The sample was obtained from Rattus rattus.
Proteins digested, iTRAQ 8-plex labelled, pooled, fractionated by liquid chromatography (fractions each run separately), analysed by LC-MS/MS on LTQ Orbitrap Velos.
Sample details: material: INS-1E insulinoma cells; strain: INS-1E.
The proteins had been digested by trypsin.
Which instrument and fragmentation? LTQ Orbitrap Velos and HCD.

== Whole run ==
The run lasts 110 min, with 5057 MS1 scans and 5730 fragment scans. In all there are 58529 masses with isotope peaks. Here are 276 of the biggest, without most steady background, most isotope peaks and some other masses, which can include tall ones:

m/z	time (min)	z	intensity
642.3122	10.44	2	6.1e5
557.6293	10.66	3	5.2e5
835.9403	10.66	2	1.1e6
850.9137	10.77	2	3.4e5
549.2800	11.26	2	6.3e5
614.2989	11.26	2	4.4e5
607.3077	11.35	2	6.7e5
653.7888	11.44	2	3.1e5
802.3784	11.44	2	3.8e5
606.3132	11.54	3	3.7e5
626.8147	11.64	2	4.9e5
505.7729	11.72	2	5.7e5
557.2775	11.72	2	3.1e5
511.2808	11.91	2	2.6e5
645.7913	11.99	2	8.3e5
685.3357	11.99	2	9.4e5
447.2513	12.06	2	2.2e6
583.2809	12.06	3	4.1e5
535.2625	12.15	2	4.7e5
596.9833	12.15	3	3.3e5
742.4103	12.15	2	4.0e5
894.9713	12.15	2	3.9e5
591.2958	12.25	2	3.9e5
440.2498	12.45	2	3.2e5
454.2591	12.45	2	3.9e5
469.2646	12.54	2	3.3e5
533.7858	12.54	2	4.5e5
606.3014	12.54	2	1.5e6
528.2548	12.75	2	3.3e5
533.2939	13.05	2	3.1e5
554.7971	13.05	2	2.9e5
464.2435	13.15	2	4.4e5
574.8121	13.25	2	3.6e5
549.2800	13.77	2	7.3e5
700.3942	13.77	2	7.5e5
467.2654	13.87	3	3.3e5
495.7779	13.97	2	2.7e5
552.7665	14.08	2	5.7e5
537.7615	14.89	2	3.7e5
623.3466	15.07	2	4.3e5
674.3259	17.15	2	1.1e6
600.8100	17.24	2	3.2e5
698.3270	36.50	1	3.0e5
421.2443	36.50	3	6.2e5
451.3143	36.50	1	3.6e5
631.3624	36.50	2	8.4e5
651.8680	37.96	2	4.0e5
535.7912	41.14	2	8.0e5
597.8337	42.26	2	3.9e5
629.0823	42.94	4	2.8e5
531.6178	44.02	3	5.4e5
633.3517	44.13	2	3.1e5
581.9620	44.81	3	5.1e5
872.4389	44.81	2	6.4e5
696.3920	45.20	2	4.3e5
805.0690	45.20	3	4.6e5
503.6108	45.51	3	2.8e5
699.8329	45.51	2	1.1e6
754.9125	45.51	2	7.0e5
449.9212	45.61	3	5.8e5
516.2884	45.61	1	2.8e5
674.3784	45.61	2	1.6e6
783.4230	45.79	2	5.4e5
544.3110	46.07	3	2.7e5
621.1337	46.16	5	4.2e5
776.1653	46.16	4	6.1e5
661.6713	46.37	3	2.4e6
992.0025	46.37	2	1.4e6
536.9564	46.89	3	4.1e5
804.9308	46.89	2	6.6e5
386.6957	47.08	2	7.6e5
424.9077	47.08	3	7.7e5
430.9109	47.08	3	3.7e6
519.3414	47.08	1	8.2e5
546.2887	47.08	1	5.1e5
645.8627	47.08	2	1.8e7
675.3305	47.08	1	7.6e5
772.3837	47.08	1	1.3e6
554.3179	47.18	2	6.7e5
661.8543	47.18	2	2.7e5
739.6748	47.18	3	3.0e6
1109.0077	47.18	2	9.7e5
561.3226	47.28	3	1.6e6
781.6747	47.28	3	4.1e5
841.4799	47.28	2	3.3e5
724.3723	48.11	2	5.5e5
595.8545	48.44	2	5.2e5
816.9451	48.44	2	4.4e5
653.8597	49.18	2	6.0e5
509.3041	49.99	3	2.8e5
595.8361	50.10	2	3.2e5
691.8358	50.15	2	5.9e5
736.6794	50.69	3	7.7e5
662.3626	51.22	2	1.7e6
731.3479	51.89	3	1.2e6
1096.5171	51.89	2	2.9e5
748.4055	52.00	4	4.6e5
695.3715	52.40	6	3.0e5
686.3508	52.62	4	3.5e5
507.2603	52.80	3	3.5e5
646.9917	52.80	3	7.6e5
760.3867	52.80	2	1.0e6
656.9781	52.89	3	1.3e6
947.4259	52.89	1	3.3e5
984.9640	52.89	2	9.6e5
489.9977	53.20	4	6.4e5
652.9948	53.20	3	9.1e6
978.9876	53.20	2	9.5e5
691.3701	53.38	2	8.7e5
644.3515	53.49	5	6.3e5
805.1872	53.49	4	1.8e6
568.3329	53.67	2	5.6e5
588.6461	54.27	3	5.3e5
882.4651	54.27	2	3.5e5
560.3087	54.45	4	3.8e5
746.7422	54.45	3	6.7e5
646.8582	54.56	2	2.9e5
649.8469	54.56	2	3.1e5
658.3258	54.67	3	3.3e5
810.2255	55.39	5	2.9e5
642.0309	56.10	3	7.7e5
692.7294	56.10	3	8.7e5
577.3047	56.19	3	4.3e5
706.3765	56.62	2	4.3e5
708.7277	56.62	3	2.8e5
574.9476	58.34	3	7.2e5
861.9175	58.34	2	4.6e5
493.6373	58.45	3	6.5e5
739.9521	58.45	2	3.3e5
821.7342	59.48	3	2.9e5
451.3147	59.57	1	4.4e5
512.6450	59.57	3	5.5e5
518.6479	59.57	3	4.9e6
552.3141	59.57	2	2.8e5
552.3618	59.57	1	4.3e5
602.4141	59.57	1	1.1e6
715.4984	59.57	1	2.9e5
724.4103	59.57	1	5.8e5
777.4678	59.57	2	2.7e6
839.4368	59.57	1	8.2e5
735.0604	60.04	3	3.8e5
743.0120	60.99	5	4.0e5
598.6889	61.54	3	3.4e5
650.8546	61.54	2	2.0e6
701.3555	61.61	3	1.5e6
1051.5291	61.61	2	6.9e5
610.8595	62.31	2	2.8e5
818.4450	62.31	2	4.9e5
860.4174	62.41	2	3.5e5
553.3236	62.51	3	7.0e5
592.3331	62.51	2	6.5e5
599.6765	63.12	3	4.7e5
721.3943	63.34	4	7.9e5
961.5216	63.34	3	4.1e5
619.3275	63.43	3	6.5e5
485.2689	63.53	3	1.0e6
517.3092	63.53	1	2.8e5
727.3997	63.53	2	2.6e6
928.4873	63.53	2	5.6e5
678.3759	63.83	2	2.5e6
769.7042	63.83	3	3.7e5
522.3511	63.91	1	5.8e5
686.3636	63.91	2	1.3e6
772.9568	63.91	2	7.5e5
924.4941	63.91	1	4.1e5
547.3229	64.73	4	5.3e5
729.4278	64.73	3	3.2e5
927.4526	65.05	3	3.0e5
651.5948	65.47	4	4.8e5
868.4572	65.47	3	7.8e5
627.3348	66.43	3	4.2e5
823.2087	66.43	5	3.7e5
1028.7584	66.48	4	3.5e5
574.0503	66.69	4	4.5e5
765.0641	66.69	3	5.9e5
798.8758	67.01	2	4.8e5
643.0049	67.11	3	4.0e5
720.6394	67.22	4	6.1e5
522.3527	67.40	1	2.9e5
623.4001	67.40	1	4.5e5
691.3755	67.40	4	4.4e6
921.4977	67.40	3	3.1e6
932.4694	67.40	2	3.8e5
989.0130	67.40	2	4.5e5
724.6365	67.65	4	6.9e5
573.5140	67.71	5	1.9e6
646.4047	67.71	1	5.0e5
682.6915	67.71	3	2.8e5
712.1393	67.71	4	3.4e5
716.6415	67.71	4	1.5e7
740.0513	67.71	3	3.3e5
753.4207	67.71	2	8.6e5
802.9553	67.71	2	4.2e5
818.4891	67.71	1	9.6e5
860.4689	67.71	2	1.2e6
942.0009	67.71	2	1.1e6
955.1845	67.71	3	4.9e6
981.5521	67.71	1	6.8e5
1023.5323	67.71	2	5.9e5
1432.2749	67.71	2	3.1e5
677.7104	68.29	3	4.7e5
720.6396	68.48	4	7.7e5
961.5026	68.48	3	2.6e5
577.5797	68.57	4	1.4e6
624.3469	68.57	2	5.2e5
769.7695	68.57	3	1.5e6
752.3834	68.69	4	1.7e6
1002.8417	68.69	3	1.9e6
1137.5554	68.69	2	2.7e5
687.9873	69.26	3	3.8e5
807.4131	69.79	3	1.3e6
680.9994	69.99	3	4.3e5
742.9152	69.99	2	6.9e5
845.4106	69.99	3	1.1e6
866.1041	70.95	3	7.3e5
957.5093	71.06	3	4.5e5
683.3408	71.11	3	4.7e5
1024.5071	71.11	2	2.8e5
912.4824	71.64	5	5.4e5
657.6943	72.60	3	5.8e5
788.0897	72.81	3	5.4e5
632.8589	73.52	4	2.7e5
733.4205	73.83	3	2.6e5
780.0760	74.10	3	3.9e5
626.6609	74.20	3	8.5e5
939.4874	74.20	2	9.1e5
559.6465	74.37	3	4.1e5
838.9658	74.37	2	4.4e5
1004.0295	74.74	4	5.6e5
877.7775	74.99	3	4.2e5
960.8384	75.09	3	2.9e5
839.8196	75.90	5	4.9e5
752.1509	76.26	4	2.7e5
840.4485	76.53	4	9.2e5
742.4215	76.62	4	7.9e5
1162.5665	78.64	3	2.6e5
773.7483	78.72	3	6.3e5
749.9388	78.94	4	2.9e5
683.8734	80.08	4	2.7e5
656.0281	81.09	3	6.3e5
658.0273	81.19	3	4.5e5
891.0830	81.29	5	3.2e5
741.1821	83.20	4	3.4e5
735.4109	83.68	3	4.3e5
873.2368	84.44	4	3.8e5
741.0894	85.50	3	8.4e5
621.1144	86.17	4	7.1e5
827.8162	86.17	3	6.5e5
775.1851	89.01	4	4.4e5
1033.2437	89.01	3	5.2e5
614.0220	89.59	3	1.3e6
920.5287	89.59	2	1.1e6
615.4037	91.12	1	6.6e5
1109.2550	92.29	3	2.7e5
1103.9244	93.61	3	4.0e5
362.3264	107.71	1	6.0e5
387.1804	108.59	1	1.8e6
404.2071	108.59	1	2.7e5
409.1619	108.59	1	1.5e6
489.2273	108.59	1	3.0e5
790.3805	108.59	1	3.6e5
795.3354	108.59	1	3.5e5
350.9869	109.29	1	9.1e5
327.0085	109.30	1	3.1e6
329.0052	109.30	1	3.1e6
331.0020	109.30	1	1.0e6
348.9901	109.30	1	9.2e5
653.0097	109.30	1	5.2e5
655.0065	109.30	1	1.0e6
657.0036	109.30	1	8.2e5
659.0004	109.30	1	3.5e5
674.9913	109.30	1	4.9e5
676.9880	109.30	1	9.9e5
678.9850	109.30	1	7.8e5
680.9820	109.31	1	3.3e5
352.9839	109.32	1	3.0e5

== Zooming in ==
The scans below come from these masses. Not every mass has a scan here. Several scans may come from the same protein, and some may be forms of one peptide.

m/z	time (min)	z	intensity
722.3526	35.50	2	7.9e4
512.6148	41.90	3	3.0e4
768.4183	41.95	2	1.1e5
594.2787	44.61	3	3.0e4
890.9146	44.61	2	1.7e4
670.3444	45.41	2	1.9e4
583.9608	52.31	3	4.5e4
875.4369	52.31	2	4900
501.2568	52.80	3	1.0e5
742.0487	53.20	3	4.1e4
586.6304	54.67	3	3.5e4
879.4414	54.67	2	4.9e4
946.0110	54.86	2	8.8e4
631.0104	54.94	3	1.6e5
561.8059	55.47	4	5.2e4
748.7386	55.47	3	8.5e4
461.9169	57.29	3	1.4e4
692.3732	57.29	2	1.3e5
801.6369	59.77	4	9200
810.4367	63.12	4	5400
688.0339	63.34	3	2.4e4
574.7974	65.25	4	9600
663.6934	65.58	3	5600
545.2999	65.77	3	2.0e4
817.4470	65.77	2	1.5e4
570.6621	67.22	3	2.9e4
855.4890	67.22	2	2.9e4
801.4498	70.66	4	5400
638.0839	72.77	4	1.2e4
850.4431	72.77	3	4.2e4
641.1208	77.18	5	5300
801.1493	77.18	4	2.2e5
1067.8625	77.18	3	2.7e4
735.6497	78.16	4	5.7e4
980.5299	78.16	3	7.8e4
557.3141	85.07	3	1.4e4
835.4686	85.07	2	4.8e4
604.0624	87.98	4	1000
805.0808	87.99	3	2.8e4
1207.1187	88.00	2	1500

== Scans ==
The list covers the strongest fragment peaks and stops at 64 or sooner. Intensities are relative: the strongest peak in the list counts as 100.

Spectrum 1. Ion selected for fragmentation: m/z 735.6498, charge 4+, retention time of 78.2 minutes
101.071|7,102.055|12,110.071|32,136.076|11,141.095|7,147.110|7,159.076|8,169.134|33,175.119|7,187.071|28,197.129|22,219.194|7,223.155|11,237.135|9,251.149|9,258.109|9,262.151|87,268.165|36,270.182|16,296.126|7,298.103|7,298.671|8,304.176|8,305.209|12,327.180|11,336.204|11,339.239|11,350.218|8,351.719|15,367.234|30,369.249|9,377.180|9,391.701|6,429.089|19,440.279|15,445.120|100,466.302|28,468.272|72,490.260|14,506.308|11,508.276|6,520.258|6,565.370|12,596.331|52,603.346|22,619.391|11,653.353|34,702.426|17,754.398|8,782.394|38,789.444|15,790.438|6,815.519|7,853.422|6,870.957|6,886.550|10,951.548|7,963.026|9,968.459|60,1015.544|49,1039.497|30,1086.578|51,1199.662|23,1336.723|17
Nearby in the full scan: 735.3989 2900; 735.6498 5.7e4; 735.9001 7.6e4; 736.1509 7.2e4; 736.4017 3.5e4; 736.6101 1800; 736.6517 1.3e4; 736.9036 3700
Ions assigned:
  262.151 y2
  468.272 b1
  968.459 b6
  596.331 b2
  1086.578 y10
  1015.544 y9
  782.394 b4
  268.165 APV internal
  653.353 b3
  169.134 PV-28 internal
  110.071 imm. H
  1039.497 b7
  367.234 PVAV internal
  466.302 PVAVV internal
  187.071 GE internal
  1199.662 y11
  197.129 PV internal
  603.346 y5
  702.426 y6
  1336.723 y12
  270.182 VAV internal
  440.279 a1
  789.444 y7
  351.719 y6^2
  490.260 y4
  102.055 imm. E
  305.209 whole tag
  565.370 PVAVVV internal
  136.076 imm. Y
  223.155 HI-28 internal
  336.204 VVH internal
  258.109 GEA internal
  237.135 VH internal
  963.026 b16^2
  251.149 HI internal
  377.180 y3
  369.249 VAVV internal
  754.398 a4
  350.218 VHI internal
  159.076 GE-28 internal
  101.071 imm. Q
  175.119 y1
  870.957 b14^2
  790.438 y7+i
  853.422 b5
  508.276 y9^2
Candidate: [+304.2054]-YQGEADAPVAVVVHIAPESVLIDSR (0.99)
Protein: Zinc phosphodiesterase ELAC protein 2 (Elac2, Q8CGS5, Rattus norvegicus)

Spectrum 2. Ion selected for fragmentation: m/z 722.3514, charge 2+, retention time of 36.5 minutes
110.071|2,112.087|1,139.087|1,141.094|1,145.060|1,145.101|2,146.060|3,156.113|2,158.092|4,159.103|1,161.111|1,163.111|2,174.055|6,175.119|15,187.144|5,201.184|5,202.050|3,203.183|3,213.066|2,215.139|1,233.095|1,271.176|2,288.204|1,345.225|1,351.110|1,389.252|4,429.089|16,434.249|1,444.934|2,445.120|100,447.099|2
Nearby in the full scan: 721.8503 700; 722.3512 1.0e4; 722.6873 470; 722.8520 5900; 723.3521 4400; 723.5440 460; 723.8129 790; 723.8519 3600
Ions assigned: none
Candidate: unassigned

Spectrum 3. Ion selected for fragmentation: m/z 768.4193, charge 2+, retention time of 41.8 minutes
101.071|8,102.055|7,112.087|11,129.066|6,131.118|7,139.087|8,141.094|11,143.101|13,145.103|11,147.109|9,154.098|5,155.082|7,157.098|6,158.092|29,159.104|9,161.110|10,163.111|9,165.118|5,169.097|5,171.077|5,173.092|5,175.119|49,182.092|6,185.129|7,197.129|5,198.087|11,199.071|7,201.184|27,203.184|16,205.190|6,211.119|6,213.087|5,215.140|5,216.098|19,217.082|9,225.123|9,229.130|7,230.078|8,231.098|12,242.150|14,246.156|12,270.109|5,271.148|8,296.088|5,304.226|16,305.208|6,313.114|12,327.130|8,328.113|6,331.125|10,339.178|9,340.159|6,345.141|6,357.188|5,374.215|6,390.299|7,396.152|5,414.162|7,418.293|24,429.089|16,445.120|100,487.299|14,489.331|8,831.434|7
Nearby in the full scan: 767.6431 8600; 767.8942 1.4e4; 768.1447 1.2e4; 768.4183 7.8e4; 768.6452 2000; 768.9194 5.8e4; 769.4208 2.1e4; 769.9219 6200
Ions assigned:
  175.119 y1
  158.092 y1-17
  418.293 b1
  487.299 y4
  313.114 TDN-18 internal
  246.156 y2
  112.087 imm. R-17
  331.125 TDN internal
  101.071 imm. Q
  327.130 NTE-18 internal
  489.331 b2
  229.130 y2-17
  102.055 imm. E
  390.299 a1
  831.434 y7
  305.208 whole tag
  345.141 NTE internal
  374.215 y3
  357.188 y3-17
Candidate: [+304.2054]-LATDNTELQAR (0.99)
Protein: Nuclear mitotic apparatus protein 1 (Numa1, F1LW91, Rattus norvegicus)

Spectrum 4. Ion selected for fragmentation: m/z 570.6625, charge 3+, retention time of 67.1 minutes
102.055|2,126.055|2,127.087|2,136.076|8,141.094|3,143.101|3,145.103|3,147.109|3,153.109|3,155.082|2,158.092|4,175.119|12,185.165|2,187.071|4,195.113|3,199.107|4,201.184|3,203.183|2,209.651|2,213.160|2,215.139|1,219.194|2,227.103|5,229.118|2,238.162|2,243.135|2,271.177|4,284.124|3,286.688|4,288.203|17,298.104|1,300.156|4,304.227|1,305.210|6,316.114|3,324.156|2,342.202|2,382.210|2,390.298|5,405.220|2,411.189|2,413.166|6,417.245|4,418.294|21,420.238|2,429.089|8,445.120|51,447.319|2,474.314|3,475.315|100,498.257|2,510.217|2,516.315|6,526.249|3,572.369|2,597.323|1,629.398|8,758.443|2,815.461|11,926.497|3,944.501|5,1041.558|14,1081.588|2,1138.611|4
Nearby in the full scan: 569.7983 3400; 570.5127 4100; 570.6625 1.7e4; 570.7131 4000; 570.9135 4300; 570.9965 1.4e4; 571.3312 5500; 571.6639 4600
Ions assigned:
  475.315 b2
  418.294 b1
  288.203 y2
  1041.558 y9
  175.119 y1
  815.461 y7
  629.398 y5
  305.210 whole tag
  413.166 PEGE internal
  516.315 y4
  944.501 y8
  227.103 PE internal
  390.298 a1
  158.092 y1-17
  199.107 PE-28 internal
  300.156 GEL internal
  1138.611 y10
  271.177 y2-17
  417.245 y3
  187.071 EG internal
  284.124 PEG internal
  926.497 y8-18
  195.113 PP internal
  526.249 PEGEL internal
  316.114 EGE internal
  572.369 b3
  447.319 a2
  324.156 PPE internal
  127.087 GP-28 internal
  510.217 PPEGE internal
  229.118 VE internal
  102.055 imm. E
  213.160 LV internal
  342.202 ELV internal
  185.165 LV-28 internal
  1081.588 b8
  155.082 GP internal
  243.135 EL internal
  758.443 y6
  215.139 EL-28 internal
  298.104 EGE-18 internal
Candidate: [+304.2054]-LGPPPEGELVELR (0.99)
Protein: Lysine-specific demethylase 4B (Kdm4b, M0RB75, Rattus norvegicus)

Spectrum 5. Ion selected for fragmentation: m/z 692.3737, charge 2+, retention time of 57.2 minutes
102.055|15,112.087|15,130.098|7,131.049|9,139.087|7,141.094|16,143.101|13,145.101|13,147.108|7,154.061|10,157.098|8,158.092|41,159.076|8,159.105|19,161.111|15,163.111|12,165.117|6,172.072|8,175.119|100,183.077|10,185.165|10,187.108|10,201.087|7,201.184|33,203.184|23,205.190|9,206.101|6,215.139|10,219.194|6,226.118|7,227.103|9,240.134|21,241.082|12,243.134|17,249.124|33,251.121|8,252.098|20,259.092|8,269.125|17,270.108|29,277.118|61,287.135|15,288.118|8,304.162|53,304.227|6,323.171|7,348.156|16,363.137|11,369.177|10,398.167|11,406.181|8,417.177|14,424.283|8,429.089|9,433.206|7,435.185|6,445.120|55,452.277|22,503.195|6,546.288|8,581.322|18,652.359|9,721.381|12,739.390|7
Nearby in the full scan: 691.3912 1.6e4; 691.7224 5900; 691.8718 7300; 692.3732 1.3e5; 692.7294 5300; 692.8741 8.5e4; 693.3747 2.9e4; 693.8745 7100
Ions assigned:
  175.119 y1
  304.162 y2
  158.092 y1-17
  270.108 EAS-18 internal
  452.277 b1
  581.322 b2
  102.055 imm. E
  112.087 imm. R-17
  287.135 y2-17
  721.381 b4-18
  652.359 b3
  546.288 y4
  424.283 a1
  288.118 EAS internal
  739.390 b4
  433.206 y3
Candidate: [+304.2054]-FEASVIEER (0.99)
Protein: Sorting nexin-15 (Snx15, Q4V896, Rattus norvegicus)

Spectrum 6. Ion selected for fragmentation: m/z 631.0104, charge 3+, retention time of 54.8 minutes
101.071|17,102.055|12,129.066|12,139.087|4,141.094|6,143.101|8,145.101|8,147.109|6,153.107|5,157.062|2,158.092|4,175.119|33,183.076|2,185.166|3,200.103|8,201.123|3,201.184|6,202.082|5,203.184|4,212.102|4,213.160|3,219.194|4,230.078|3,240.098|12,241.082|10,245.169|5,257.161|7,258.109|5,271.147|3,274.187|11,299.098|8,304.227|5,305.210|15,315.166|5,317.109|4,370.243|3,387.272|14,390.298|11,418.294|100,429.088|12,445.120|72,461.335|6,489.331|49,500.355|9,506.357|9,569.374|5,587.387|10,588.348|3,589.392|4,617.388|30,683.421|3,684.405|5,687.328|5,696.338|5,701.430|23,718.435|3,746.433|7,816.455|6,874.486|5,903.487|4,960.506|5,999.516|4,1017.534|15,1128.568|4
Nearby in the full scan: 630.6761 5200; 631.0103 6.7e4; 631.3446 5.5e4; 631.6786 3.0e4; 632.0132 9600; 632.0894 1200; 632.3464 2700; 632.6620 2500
Ions assigned:
  418.294 b1
  489.331 b2
  175.119 y1
  617.388 b3
  701.430 y6
  101.071 imm. Q
  1017.534 y10
  305.210 whole tag
  387.272 y3
  102.055 imm. E
  240.098 QE-18 internal
  390.298 a1
  274.187 y2
  587.387 y5
  500.355 y4
  200.103 AQ internal
  299.098 SDN-18 internal
  746.433 b4
  257.161 y2-17
  816.455 y7
  461.335 a2
  960.506 y9
  874.486 b5
  569.374 y5-18
  684.405 y6-17
  202.082 NS internal
  258.109 QE internal
  315.166 NSL internal
  903.487 y8
  589.392 a3
  317.109 SDN internal
  999.516 y10-18
  158.092 y1-17
  1128.568 y11-17
  213.160 LV internal
  370.243 y3-17
  718.435 a4
  185.166 LV-28 internal
  201.123 SL internal
  230.078 DN internal
  683.421 y6-18
Candidate: [+304.2054]-LAQEQGGSDNSLLVR (0.99)
Protein: Vacuolar protein sorting-associated protein 51 homolog (Vps51, A6HZC7, Rattus norvegicus)

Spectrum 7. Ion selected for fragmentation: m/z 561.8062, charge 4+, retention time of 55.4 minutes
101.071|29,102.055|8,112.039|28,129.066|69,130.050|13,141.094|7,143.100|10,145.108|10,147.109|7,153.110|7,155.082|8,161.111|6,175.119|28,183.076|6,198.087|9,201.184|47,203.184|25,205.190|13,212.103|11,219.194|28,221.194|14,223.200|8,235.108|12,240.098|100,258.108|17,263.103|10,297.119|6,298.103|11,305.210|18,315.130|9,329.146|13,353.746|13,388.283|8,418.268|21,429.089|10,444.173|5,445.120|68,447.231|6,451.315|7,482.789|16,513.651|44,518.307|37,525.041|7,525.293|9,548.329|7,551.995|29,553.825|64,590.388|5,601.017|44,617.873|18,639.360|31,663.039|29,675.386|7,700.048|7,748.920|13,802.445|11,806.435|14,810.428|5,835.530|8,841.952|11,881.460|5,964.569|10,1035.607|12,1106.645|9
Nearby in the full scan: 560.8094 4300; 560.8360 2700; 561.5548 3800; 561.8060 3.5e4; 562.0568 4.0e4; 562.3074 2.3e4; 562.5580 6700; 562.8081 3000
Ions assigned:
  240.098 b2-18
  553.825 y7^2
  601.017 y10^3
  513.651 y8^3
  518.307 y6^2
  639.360 y11^3
  101.071 imm. Q
  663.039 y12^3
  551.995 y9^3
  175.119 y1
  418.268 y4^2
  305.210 whole tag
  258.108 b2
  482.789 y5^2
  329.146 b3
  130.050 b1
  353.746 y3^2
  1035.607 y6
  235.108 DF-28 internal
  964.569 y5
  263.103 DF internal
  315.130 QAD internal
  1106.645 y7
  102.055 a1
  835.530 y4
  548.329 DK[+304.2054] internal
  810.428 DFDK[+304.2054] internal
  444.173 b4
  590.388 y2-17
Candidate: [+42.0106]-SQADFDK[+304.2054]AAEEVK[+304.2054]R (0.99)
Protein: Acyl-CoA-binding protein (Dbi, P11030, Rattus norvegicus)

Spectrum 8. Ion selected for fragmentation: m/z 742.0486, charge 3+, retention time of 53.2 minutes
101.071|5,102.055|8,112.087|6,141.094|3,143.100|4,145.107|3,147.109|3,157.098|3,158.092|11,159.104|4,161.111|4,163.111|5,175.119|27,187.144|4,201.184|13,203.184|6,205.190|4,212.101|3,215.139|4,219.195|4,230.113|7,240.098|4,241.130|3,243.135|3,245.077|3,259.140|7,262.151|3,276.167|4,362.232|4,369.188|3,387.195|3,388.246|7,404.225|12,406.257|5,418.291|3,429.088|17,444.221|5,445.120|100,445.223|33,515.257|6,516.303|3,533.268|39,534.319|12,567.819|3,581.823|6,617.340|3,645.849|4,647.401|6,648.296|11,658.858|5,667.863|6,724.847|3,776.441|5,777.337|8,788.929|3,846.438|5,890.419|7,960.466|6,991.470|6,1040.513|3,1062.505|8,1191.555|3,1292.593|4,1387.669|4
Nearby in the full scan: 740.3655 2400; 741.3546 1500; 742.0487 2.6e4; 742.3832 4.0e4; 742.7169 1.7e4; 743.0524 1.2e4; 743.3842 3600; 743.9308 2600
Ions assigned:
  533.268 y4
  175.119 y1
  404.225 y3
  534.319 b2
  158.092 y1-17
  648.296 y5
  1062.505 y9
  777.337 y6
  102.055 imm. E
  259.140 y2-17
  230.113 QT internal
  890.419 y7
  991.470 y8
  112.087 imm. R-17
  581.823 b7^2
  647.401 b3
  515.257 y4-18
  667.863 b9^2
  846.438 b12^2
  406.257 b1
  101.071 imm. Q
  776.441 b4
  658.858 b9-18^2
  187.144 TL-28 internal
  276.167 y2
  215.139 TL internal
  1292.593 y11
  516.303 b2-18
  243.135 LE internal
  245.077 ED internal
  724.847 y12^2
  788.929 b11^2
  617.340 b8^2
  212.101 QT-18 internal
  1191.555 y10
  387.195 y3-17
Candidate: [+304.2054]-TQLERTEATLEDEQTR (0.99)
Protein: Ribosome-binding protein 1 (Rrbp1, F1M853, Rattus norvegicus)

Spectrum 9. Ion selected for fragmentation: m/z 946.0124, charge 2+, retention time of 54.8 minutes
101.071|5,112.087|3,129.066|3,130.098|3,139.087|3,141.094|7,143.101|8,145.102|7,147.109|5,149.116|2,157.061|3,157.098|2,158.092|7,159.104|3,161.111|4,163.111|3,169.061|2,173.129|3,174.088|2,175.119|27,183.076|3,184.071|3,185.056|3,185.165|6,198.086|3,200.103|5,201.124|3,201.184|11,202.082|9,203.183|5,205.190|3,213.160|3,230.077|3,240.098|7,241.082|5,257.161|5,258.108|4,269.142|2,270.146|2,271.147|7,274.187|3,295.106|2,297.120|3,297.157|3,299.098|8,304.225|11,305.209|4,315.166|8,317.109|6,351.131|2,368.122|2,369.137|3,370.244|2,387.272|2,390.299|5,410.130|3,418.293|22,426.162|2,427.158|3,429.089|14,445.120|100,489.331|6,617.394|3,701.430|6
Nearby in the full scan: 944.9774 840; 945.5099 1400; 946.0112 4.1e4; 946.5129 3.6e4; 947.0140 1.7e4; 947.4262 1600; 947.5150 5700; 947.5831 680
Same neutral mass as scan 6, in a different charge state and at about the same time. Shared peaks include scan 6's b1, b2, b3, y1, y2, y3 and y6.
Ions assigned:
  175.119 y1
  418.293 b1
  202.082 GGS internal
  315.166 NSL internal
  299.098 SDN-18 internal
  158.092 y1-17
  317.109 SDN internal
  489.331 b2
  701.430 y6
  101.071 imm. Q
  257.161 y2-17
  390.299 a1
  305.209 whole tag
  274.187 y2
  112.087 imm. R-17
  617.394 b3
  297.157 NSL-18 internal
  184.071 GGS-18 internal
  387.272 y3
  370.244 y3-17
Candidate: [+304.2054]-LAQEQGGSDNSLLVR (0.99)
Protein: Vacuolar protein sorting-associated protein 51 homolog (Vps51, A6HZC7, Rattus norvegicus)

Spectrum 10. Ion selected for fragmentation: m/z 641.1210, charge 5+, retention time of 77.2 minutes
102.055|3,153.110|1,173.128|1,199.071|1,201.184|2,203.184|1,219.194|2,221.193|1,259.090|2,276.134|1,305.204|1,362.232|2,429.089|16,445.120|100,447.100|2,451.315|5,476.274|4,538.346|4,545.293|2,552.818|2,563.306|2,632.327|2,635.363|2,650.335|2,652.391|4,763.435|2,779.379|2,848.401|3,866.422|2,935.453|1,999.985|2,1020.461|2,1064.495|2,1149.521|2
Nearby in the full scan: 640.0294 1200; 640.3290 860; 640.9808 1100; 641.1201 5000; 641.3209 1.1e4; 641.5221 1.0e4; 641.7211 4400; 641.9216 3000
Ions assigned:
  451.315 y1
  538.346 y2
  652.391 y3
  476.274 b2
  102.055 imm. E
  848.401 b6-18
  563.306 b3
  1064.495 b16^2
  362.232 b1
  632.327 b4-18
  635.363 y3-17
  545.293 b3-18
  779.379 b5
  650.335 b4
  935.453 b14^2
Candidate: [+304.2054]-GNSSESIEAIREYEEEFFQNSK[+304.2054] (0.99)
Protein: Dynamin-like GTPase OPA1, mitochondrial (Opa1, Q2TA68, Rattus norvegicus)

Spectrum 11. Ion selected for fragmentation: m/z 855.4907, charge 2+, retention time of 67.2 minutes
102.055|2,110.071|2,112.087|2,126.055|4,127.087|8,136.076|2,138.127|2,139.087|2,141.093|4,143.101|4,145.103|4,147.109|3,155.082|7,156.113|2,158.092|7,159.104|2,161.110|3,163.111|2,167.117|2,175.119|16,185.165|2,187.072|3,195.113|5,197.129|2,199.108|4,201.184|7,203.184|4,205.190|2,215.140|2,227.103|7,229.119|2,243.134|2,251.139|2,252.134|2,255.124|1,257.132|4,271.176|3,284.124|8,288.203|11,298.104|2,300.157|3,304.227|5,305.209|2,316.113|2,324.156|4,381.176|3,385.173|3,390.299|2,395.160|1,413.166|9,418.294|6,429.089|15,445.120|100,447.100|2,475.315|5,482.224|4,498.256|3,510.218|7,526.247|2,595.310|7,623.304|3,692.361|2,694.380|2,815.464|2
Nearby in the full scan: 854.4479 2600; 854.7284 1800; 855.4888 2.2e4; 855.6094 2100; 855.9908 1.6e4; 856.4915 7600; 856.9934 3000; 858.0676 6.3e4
The same neutral mass as scan 4, in a different charge state and at about the same time. Recurring here: scan 4's b1, b2, y1, y2 and y7.
Ions assigned:
  175.119 y1
  288.203 y2
  158.092 y1-17
  418.294 b1
  475.315 b2
  271.176 y2-17
  390.299 a1
  102.055 imm. E
  815.464 y7
  305.209 whole tag
  112.087 imm. R-17
Candidate: [+304.2054]-LGPPPEGELVELR (0.90)
Protein: Lysine-specific demethylase 4B (Kdm4b, M0RB75, Rattus norvegicus)

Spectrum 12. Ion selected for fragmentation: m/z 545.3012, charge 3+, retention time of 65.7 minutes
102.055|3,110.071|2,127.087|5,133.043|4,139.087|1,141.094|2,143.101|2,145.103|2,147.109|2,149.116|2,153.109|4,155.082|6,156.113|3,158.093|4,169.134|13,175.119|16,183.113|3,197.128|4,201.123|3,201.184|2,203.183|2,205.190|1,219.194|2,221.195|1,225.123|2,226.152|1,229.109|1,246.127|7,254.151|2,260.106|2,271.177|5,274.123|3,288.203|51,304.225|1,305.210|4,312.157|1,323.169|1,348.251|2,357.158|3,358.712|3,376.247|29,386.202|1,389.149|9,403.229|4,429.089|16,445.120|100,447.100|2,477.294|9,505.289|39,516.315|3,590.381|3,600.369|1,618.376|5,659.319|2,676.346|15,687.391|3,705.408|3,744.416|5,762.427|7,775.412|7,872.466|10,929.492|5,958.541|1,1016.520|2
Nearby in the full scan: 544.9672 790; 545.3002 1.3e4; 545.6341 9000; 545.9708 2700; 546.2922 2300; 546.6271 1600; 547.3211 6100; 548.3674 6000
Ions assigned:
  288.203 y2
  505.289 b2
  376.247 b1
  175.119 y1
  676.346 y5
  169.134 PV-28 internal
  872.466 y7
  389.149 C[+57.0215]LD internal
  477.294 a2
  762.427 b5
  246.127 C[+57.0215]L-28 internal
  775.412 y6
  155.082 GP internal
  618.376 b3
  271.177 y2-17
  744.416 b5-18
  929.492 y8
  127.087 GP-28 internal
  197.128 PV internal
  403.229 y3
  305.210 whole tag
  158.093 y1-17
  133.043 imm. C(cam)
  102.055 imm. E
  201.123 LS internal
  687.391 b4-18
  590.381 a3
  516.315 y4
  705.408 b4
  357.158 PVC[+57.0215] internal
  183.113 LS-18 internal
  274.123 C[+57.0215]L internal
  348.251 a1
  659.319 y5-17
  1016.520 y9
  260.106 VC[+57.0215] internal
  254.151 GPV internal
  386.202 y3-17
  958.541 b7
  600.369 b3-18
Candidate: [+304.2054]-AELSGPVC[+57.0215]LDLR (0.99)
Protein: Spectrin repeat containing nuclear envelope protein 1 (Syne1, A0ABK0LEP2, Rattus norvegicus)

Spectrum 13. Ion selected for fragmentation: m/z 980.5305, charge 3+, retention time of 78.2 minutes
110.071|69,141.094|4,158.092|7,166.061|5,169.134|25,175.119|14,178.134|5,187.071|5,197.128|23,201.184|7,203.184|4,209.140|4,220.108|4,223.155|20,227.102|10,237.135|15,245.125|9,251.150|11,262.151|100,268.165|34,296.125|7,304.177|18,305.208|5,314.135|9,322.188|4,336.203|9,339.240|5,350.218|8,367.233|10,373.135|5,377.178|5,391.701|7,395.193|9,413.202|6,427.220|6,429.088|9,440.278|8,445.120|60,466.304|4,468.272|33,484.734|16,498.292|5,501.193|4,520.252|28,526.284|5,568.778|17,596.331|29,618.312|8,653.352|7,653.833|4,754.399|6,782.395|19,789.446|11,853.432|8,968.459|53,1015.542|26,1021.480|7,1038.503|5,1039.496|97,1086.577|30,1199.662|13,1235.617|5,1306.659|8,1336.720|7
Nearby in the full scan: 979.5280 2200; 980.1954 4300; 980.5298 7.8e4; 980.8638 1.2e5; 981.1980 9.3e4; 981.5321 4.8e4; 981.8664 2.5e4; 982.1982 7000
Same neutral mass as scan 1, at another charge and at about the same time. Shared peaks include scan 1's y1, y2, y3, y7, y9, y10, y11 and y12.
Ions assigned:
  262.151 y2
  1039.496 b7
  110.071 imm. H
  968.459 b6
  268.165 APV internal
  468.272 b1
  1086.577 y10
  596.331 b2
  1015.542 y9
  169.134 PV-28 internal
  197.128 PV internal
  223.155 HI-28 internal
  782.395 b4
  237.135 VH internal
  175.119 y1
  1199.662 y11
  251.150 HI internal
  789.446 y7
  367.233 PVAV internal
  227.102 PE internal
  336.203 VVH internal
  314.135 PES internal
  245.125 y2-17
  853.432 b5
  350.218 VHI internal
  440.278 a1
  1306.659 b10
  296.125 PES-18 internal
  1021.480 b7-18
  158.092 y1-17
  653.352 b3
  1336.720 y12
  413.202 PESV internal
  754.399 a4
  526.284 PESVL internal
  1235.617 b9
  187.071 GE internal
  305.208 whole tag
  373.135 GEAD internal
  377.178 y3
  322.188 HIA internal
  209.140 VH-28 internal
  466.304 PVAVV internal
Candidate: [+304.2054]-YQGEADAPVAVVVHIAPESVLIDSR (0.99)
Protein: Zinc phosphodiesterase ELAC protein 2 (Elac2, Q8CGS5, Rattus norvegicus)

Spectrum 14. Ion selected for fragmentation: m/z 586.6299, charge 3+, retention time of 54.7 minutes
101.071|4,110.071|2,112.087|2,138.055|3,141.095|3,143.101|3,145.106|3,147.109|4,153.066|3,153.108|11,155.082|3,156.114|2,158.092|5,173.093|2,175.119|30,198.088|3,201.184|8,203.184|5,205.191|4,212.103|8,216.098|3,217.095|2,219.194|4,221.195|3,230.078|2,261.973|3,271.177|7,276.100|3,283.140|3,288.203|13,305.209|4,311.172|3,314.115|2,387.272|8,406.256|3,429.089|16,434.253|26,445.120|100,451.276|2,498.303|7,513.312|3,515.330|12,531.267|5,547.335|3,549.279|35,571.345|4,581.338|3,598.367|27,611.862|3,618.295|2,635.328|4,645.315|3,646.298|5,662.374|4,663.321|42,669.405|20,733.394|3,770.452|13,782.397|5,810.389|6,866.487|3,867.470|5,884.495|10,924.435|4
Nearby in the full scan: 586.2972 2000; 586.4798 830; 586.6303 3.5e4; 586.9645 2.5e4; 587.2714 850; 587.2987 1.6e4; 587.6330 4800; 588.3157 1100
Ions assigned:
  663.321 b3
  549.279 b2
  175.119 y1
  598.367 y5-64
  434.253 b1
  669.405 y6-64
  288.203 y2
  770.452 y7-64
  515.330 y4
  884.495 y8-64
  387.272 y3
  271.177 y2-17
  498.303 y4-17
  810.389 b4
  782.397 a4
  646.298 b3-17
  158.092 y1-17
  531.267 b2-18
  662.374 y5
  101.071 imm. Q
  635.328 a3
  305.209 whole tag
  924.435 b5
  216.098 NT internal
  645.315 b3-18
  198.088 NT-18 internal
  406.256 a1
  155.082 TA-18 internal
  276.100 M[+15.9949]Q internal
  733.394 y6
  112.087 imm. R-17
  230.078 DN internal
  173.093 TA internal
Candidate: [+304.2054]-EDNFNTAM[+15.9949]QVLR (0.99)
Protein: Exosome RNA helicase MTR4 (Mtrex, A0A8I5ZXU0, Rattus norvegicus)

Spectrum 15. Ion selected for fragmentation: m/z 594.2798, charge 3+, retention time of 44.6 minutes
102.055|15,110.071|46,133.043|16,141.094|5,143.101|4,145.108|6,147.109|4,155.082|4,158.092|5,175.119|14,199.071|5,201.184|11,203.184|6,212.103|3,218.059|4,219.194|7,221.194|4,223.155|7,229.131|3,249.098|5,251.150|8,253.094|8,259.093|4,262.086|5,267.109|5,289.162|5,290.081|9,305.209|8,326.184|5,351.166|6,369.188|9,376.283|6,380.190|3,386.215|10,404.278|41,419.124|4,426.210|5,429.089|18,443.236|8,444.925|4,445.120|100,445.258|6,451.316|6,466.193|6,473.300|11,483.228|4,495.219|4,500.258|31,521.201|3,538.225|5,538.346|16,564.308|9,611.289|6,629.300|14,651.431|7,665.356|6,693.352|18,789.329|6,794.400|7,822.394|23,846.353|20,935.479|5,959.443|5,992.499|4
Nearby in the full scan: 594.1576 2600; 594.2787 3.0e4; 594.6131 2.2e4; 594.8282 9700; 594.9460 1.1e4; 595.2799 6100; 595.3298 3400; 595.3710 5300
Ions assigned:
  404.278 b1
  500.258 y6
  822.394 b4
  846.353 y9
  693.352 b3
  133.043 imm. C(cam)
  102.055 imm. E
  175.119 y1
  629.300 y7
  386.215 y4
  564.308 b2
  369.188 y4-17
  305.209 whole tag
  443.236 y5
  794.400 a4
  376.283 a1
  789.329 y8
  665.356 a3
  611.289 y7-18
  158.092 y1-17
  935.479 b5
  289.162 y3
  426.210 y5-17
  959.443 y10
  483.228 y6-17
  992.499 b6
  419.124 C[+57.0215]EE internal
  212.103 GGP internal
Candidate: [+304.2054]-VC[+57.0215]EELGC[+57.0215]EGGPGGR (0.99)
Protein: ATP-dependent RNA helicase DHX29 (Dhx29, D3ZHW0, Rattus norvegicus)

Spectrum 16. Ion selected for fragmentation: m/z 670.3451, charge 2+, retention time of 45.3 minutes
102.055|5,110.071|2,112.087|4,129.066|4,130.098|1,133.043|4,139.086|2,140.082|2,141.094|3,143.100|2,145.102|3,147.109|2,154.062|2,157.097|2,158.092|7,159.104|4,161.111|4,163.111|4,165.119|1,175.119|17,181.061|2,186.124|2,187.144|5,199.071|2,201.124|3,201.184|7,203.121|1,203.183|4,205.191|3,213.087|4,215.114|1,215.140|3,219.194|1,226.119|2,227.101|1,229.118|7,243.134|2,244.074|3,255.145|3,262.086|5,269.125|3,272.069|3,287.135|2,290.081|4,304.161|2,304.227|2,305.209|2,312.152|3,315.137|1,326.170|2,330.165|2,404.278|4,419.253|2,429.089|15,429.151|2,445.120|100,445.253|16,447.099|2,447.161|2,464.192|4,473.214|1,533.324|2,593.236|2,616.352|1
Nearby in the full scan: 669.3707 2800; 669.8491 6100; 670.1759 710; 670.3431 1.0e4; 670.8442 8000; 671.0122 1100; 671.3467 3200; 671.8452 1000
Ions assigned:
  175.119 y1
  158.092 y1-17
  102.055 imm. E
  133.043 imm. C(cam)
  112.087 imm. R-17
  404.278 b1
  464.192 y3
  533.324 b2
  447.161 y3-17
  593.236 y4
  304.161 y2
  305.209 whole tag
  287.135 y2-17
Candidate: [+304.2054]-VETLEC[+57.0215]ER (0.90)
Protein: Nuclear mitotic apparatus protein 1 (Numa1, F1LW91, Rattus norvegicus)

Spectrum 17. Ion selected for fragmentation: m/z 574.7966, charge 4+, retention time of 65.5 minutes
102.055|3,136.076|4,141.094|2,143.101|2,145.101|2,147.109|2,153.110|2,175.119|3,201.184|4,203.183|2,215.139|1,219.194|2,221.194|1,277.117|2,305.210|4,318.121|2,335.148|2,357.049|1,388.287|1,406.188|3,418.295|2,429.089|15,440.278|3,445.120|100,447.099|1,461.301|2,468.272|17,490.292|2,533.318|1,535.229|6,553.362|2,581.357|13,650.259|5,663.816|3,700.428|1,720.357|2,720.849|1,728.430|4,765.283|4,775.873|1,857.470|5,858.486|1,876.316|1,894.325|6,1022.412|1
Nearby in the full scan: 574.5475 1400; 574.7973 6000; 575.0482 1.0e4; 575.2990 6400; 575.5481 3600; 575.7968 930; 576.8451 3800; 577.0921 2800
Ions assigned:
  468.272 b1
  581.357 b2
  535.229 y4
  894.325 y7
  650.259 y5
  857.470 b4
  305.210 whole tag
  136.076 imm. Y
  728.430 b3
  765.283 y6
  175.119 y1
  406.188 y3
  440.278 a1
  663.816 y8^2
  102.055 imm. E
  553.362 a2
  720.357 y9^2
  335.148 y2
  318.121 y2-17
  858.486 b4+i
  876.316 y7-18
  720.849 y9^2+i
  775.873 y10-18^2
  700.428 a3
Candidate: [+304.2054]-YLFELK[+304.2054]EDDEAC[+57.0215]R (0.99)
Protein: NAD(P)H pyrophosphatase NUDT13, mitochondrial (Nudt13, B2GV51, Rattus norvegicus)

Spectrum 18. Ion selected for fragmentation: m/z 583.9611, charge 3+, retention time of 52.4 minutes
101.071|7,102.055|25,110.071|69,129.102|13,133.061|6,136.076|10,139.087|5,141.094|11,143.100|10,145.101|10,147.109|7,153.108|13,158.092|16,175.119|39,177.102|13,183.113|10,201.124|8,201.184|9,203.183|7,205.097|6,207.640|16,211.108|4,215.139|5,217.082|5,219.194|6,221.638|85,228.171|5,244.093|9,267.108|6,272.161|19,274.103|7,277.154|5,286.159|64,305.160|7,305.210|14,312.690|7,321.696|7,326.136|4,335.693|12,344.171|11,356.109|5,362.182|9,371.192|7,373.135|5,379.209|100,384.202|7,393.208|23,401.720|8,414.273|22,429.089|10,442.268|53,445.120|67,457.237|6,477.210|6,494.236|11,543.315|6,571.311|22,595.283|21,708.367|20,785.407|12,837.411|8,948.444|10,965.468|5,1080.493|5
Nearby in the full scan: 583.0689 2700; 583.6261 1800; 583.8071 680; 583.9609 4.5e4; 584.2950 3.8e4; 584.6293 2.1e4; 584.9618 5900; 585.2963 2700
Ions assigned:
  379.209 y3
  221.638 b1^2
  110.071 imm. H
  286.159 b2^2
  442.268 b1
  175.119 y1
  102.055 imm. E
  393.208 b4^2
  571.311 b2
  414.273 a1
  595.283 y5
  708.367 y6
  158.092 y1-17
  305.210 whole tag
  177.102 GF-28 internal
  335.693 b3^2
  785.407 b4
  494.236 y4
  948.444 y8-17
  244.093 DQ internal
  362.182 y3-17
  837.411 y7
  305.160 y2-17
  101.071 imm. Q
  274.103 TDG internal
  371.192 QEL internal
  384.202 b4-18^2
  543.315 a2
  477.210 y4-17
  457.237 b5^2
  205.097 GF internal
  965.468 y8
  215.139 LT internal
  373.135 DQE internal
  277.154 b2-18^2
  1080.493 y9
  217.082 TD internal
Candidate: [+304.2054]-HEVDQELTDGFR (0.99)
Protein: Torsin-1A-interacting protein 1 (Tor1aip1, Q5PQX1, Rattus norvegicus)

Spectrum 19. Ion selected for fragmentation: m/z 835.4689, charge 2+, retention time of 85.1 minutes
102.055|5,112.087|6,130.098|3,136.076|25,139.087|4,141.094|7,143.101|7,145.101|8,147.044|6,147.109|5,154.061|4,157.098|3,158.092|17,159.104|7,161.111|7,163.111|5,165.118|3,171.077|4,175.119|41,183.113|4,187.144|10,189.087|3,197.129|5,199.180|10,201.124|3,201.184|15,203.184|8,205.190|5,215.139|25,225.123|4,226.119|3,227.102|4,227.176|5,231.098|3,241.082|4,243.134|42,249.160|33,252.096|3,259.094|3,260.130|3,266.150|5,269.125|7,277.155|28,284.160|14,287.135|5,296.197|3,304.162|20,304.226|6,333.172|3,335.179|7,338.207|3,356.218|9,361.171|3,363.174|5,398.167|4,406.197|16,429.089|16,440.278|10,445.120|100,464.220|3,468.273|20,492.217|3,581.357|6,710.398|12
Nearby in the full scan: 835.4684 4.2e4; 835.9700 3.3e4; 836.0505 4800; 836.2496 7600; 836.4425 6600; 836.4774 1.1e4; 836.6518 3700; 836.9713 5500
Ions assigned:
  175.119 y1
  136.076 imm. Y
  304.162 y2
  468.273 b1
  158.092 y1-17
  710.398 b3
  440.278 a1
  356.218 LEL internal
  112.087 imm. R-17
  581.357 b2
  102.055 imm. E
  287.135 y2-17
  338.207 LEL-18 internal
Candidate: [+304.2054]-YLELISTIEER (0.99)
Protein: Intraflagellar transport protein 122 homolog (Ift122, A0ABK0LHF1, Rattus norvegicus)

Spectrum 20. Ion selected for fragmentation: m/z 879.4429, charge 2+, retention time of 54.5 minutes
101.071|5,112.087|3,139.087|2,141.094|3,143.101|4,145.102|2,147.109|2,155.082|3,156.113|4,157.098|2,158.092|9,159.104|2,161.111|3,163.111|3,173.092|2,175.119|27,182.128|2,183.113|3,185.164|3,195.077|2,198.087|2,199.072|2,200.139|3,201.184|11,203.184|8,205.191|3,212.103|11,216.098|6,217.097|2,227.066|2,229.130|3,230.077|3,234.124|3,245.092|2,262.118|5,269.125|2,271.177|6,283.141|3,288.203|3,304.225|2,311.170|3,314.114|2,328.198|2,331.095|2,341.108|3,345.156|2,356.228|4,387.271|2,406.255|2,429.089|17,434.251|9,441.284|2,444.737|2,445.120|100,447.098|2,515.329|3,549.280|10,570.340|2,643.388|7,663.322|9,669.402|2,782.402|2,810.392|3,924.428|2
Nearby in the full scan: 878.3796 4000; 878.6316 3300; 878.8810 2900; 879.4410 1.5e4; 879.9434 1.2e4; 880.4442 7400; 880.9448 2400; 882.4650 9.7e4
The same neutral mass as scan 14, in a different charge state and at about the same time. The peaks in common include that scan's b2, b3, b4, b5, y1, y2, y3 and y4.
Ions assigned:
  175.119 y1
  549.280 b2
  434.251 b1
  158.092 y1-17
  663.322 b3
  271.177 y2-17
  101.071 imm. Q
  112.087 imm. R-17
  515.329 y4
  288.203 y2
  810.392 b4
  782.402 a4
  387.271 y3
  924.428 b5
  406.255 a1
  669.402 y6-64
Candidate: [+304.2054]-EDNFNTAM[+15.9949]QVLR (0.99)
Protein: Exosome RNA helicase MTR4 (Mtrex, A0A8I5ZXU0, Rattus norvegicus)

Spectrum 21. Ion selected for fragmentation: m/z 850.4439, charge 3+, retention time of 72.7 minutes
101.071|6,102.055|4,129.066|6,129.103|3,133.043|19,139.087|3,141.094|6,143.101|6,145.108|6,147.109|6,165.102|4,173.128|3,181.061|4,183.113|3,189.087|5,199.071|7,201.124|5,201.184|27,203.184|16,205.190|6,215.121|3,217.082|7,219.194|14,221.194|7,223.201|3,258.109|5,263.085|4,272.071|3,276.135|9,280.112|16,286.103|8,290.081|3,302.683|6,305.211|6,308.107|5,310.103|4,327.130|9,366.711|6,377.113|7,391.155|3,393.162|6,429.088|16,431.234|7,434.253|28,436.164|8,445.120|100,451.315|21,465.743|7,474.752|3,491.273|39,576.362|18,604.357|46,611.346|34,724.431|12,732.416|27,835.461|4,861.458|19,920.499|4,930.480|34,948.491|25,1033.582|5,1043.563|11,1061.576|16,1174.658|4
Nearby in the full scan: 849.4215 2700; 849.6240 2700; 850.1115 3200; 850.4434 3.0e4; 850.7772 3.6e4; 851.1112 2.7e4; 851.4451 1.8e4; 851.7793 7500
Ions assigned:
  604.357 b3
  491.273 b2
  930.480 b6-18
  611.346 y2
  434.253 b1
  732.416 b4
  948.491 b6
  451.315 y1
  861.458 b5
  133.043 imm. C(cam)
  576.362 a3
  1061.576 b7
  280.112 C[+57.0215]F-28 internal
  724.431 y3
  1043.563 b7-18
  276.135 FQ internal
  436.164 C[+57.0215]FQ internal
  217.082 ES internal
  199.071 ES-18 internal
  377.113 SEC[+57.0215] internal
  305.211 whole tag
  101.071 imm. Q
  308.107 C[+57.0215]F internal
  258.109 QE internal
  201.124 SL internal
  1033.582 a7
  189.087 ES-28 internal
  102.055 imm. E
  920.499 a6
  1174.658 b8
  835.461 y4-17
  272.071 EC[+57.0215]-18 internal
  290.081 EC[+57.0215] internal
  173.128 SL-28 internal
  183.113 SL-18 internal
Candidate: [+304.2054]-EGIQESLISEC[+57.0215]FQIC[+57.0215]K[+304.2054] (0.99)
Protein: Syntaxin binding protein 5L (Stxbp5l, D3ZU84, Rattus norvegicus)

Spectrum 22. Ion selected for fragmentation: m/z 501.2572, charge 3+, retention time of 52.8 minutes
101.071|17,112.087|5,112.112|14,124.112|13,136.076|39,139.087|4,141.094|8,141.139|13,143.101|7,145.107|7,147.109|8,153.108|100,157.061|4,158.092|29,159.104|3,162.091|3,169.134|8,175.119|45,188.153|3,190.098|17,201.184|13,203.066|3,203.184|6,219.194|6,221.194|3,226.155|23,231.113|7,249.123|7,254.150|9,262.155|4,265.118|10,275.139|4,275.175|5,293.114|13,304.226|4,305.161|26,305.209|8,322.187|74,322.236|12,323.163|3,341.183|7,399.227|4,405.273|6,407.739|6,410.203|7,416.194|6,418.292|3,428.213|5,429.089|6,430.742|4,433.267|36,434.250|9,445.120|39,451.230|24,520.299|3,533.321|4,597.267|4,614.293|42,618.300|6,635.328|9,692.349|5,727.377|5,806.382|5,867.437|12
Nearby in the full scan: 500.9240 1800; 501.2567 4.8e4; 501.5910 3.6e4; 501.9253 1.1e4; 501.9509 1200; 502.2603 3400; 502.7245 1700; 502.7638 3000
Ions assigned:
  322.187 y2
  175.119 y1
  614.293 y4
  136.076 imm. Y
  433.267 b1
  158.092 y1-17
  305.161 y2-17
  451.230 y3
  101.071 imm. Q
  293.114 YE internal
  867.437 y7
  265.118 YE-28 internal
  254.150 GT[-18.0106]L internal
  635.328 b3
  305.209 whole tag
  618.300 b3-17
  405.273 a1
  112.087 imm. R-17
  692.349 b4
  727.377 y5
  597.267 y4-17
  520.299 b2
  203.066 SD internal
Candidate: [+304.2054]-QSDGT[-18.0106]LYEFR (0.90)
Protein: Nipsnap homolog 3A (C. elegans) (Nipsnap3b, A0A8I6G695, Rattus norvegicus)

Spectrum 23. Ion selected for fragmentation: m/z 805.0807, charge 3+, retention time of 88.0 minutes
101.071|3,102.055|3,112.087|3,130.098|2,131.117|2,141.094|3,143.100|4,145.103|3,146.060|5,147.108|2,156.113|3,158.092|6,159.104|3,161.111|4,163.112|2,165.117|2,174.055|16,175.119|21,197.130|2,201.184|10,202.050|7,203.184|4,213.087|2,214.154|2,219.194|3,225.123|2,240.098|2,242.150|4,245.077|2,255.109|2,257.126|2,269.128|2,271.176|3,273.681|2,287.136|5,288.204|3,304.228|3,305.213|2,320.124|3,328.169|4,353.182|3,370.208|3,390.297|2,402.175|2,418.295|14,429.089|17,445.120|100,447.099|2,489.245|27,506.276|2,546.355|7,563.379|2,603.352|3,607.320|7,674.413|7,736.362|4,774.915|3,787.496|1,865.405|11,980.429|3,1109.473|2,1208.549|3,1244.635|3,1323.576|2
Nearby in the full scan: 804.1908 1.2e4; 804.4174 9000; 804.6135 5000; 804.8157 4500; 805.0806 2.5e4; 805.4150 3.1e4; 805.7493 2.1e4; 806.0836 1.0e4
Ions assigned:
  489.245 y3-17
  175.119 y1
  418.295 b1
  865.405 y6
  674.413 b3
  546.355 b2
  607.320 y4
  158.092 y1-17
  736.362 y5
  102.055 imm. E
  101.071 imm. Q
  603.352 b7^2
  112.087 imm. R-17
  370.208 QQL internal
  774.915 b10^2
  288.204 y2
  980.429 y7
  1208.549 y9
  271.176 y2-17
  390.297 a1
  1109.473 y8
  1323.576 y10
  305.213 whole tag
  506.276 y3
  787.496 b4
Candidate: [+304.2054]-LQQLFRDVEDEETW[+31.9898]IR (0.90)
Protein: Spectrin alpha chain, non-erythrocytic 1 (Sptan1, P16086, Rattus norvegicus)

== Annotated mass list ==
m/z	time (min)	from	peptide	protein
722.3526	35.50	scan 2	unassigned	-
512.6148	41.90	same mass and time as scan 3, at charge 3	[+304.2054]-LATDNTELQAR	Numa1
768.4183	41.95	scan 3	[+304.2054]-LATDNTELQAR	Numa1
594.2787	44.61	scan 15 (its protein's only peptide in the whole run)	[+304.2054]-VC[+57.0215]EELGC[+57.0215]EGGPGGR	Dhx29 (rests on one peptide)
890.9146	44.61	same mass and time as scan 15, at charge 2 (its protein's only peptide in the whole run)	[+304.2054]-VC[+57.0215]EELGC[+57.0215]EGGPGGR	Dhx29 (rests on one peptide)
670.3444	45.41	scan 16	[+304.2054]-VETLEC[+57.0215]ER	Numa1
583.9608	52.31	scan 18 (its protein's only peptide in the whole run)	[+304.2054]-HEVDQELTDGFR	Tor1aip1 (rests on one peptide)
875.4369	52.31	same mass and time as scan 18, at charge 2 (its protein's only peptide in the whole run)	[+304.2054]-HEVDQELTDGFR	Tor1aip1 (rests on one peptide)
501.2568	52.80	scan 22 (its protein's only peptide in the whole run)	[+304.2054]-QSDGT[-18.0106]LYEFR	Nipsnap3b (rests on one peptide)
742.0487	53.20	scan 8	[+304.2054]-TQLERTEATLEDEQTR	Rrbp1
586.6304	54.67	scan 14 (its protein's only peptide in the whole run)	[+304.2054]-EDNFNTAM[+15.9949]QVLR	Mtrex (rests on one peptide)
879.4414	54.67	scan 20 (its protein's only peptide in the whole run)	[+304.2054]-EDNFNTAM[+15.9949]QVLR	Mtrex (rests on one peptide)
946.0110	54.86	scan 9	[+304.2054]-LAQEQGGSDNSLLVR	Vps51
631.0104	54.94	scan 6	[+304.2054]-LAQEQGGSDNSLLVR	Vps51
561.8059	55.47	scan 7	[+42.0106]-SQADFDK[+304.2054]AAEEVK[+304.2054]R	Dbi
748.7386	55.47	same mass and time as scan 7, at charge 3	[+42.0106]-SQADFDK[+304.2054]AAEEVK[+304.2054]R	Dbi
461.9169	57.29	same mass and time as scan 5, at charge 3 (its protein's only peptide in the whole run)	[+304.2054]-FEASVIEER	Snx15 (rests on one peptide)
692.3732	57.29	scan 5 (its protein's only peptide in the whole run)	[+304.2054]-FEASVIEER	Snx15 (rests on one peptide)
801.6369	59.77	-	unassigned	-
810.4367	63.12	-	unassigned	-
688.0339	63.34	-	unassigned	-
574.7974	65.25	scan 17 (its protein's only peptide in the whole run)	[+304.2054]-YLFELK[+304.2054]EDDEAC[+57.0215]R	Nudt13 (rests on one peptide)
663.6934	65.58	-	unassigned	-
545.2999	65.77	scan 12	[+304.2054]-AELSGPVC[+57.0215]LDLR	Syne1
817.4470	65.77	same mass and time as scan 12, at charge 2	[+304.2054]-AELSGPVC[+57.0215]LDLR	Syne1
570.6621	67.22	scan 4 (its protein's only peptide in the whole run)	[+304.2054]-LGPPPEGELVELR	Kdm4b (rests on one peptide)
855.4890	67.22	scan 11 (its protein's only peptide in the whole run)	[+304.2054]-LGPPPEGELVELR	Kdm4b (rests on one peptide)
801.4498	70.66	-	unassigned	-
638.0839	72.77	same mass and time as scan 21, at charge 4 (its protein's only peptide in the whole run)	[+304.2054]-EGIQESLISEC[+57.0215]FQIC[+57.0215]K[+304.2054]	Stxbp5l (rests on one peptide)
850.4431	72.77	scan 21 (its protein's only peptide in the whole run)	[+304.2054]-EGIQESLISEC[+57.0215]FQIC[+57.0215]K[+304.2054]	Stxbp5l (rests on one peptide)
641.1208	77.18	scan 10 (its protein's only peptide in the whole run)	[+304.2054]-GNSSESIEAIREYEEEFFQNSK[+304.2054]	Opa1 (rests on one peptide)
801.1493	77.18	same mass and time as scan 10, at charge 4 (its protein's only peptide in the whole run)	[+304.2054]-GNSSESIEAIREYEEEFFQNSK[+304.2054]	Opa1 (rests on one peptide)
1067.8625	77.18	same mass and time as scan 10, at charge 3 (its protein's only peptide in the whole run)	[+304.2054]-GNSSESIEAIREYEEEFFQNSK[+304.2054]	Opa1 (rests on one peptide)
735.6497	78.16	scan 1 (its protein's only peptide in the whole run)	[+304.2054]-YQGEADAPVAVVVHIAPESVLIDSR	Elac2 (rests on one peptide)
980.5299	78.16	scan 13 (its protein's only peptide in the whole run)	[+304.2054]-YQGEADAPVAVVVHIAPESVLIDSR	Elac2 (rests on one peptide)
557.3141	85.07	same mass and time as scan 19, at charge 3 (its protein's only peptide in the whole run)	[+304.2054]-YLELISTIEER	Ift122 (rests on one peptide)
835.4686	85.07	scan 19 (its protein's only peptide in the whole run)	[+304.2054]-YLELISTIEER	Ift122 (rests on one peptide)
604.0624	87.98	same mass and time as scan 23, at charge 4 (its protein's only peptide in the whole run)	[+304.2054]-LQQLFRDVEDEETW[+31.9898]IR	Sptan1 (rests on one peptide)
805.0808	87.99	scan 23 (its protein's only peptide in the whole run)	[+304.2054]-LQQLFRDVEDEETW[+31.9898]IR	Sptan1 (rests on one peptide)
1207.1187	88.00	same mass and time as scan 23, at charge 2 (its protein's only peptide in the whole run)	[+304.2054]-LQQLFRDVEDEETW[+31.9898]IR	Sptan1 (rests on one peptide)

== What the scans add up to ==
- Scans 3 and 16: 2 peptides of Nuclear mitotic apparatus protein 1 (Numa1, F1LW91, Rattus norvegicus). These scans cover residues 423-441 of its 2106 residues.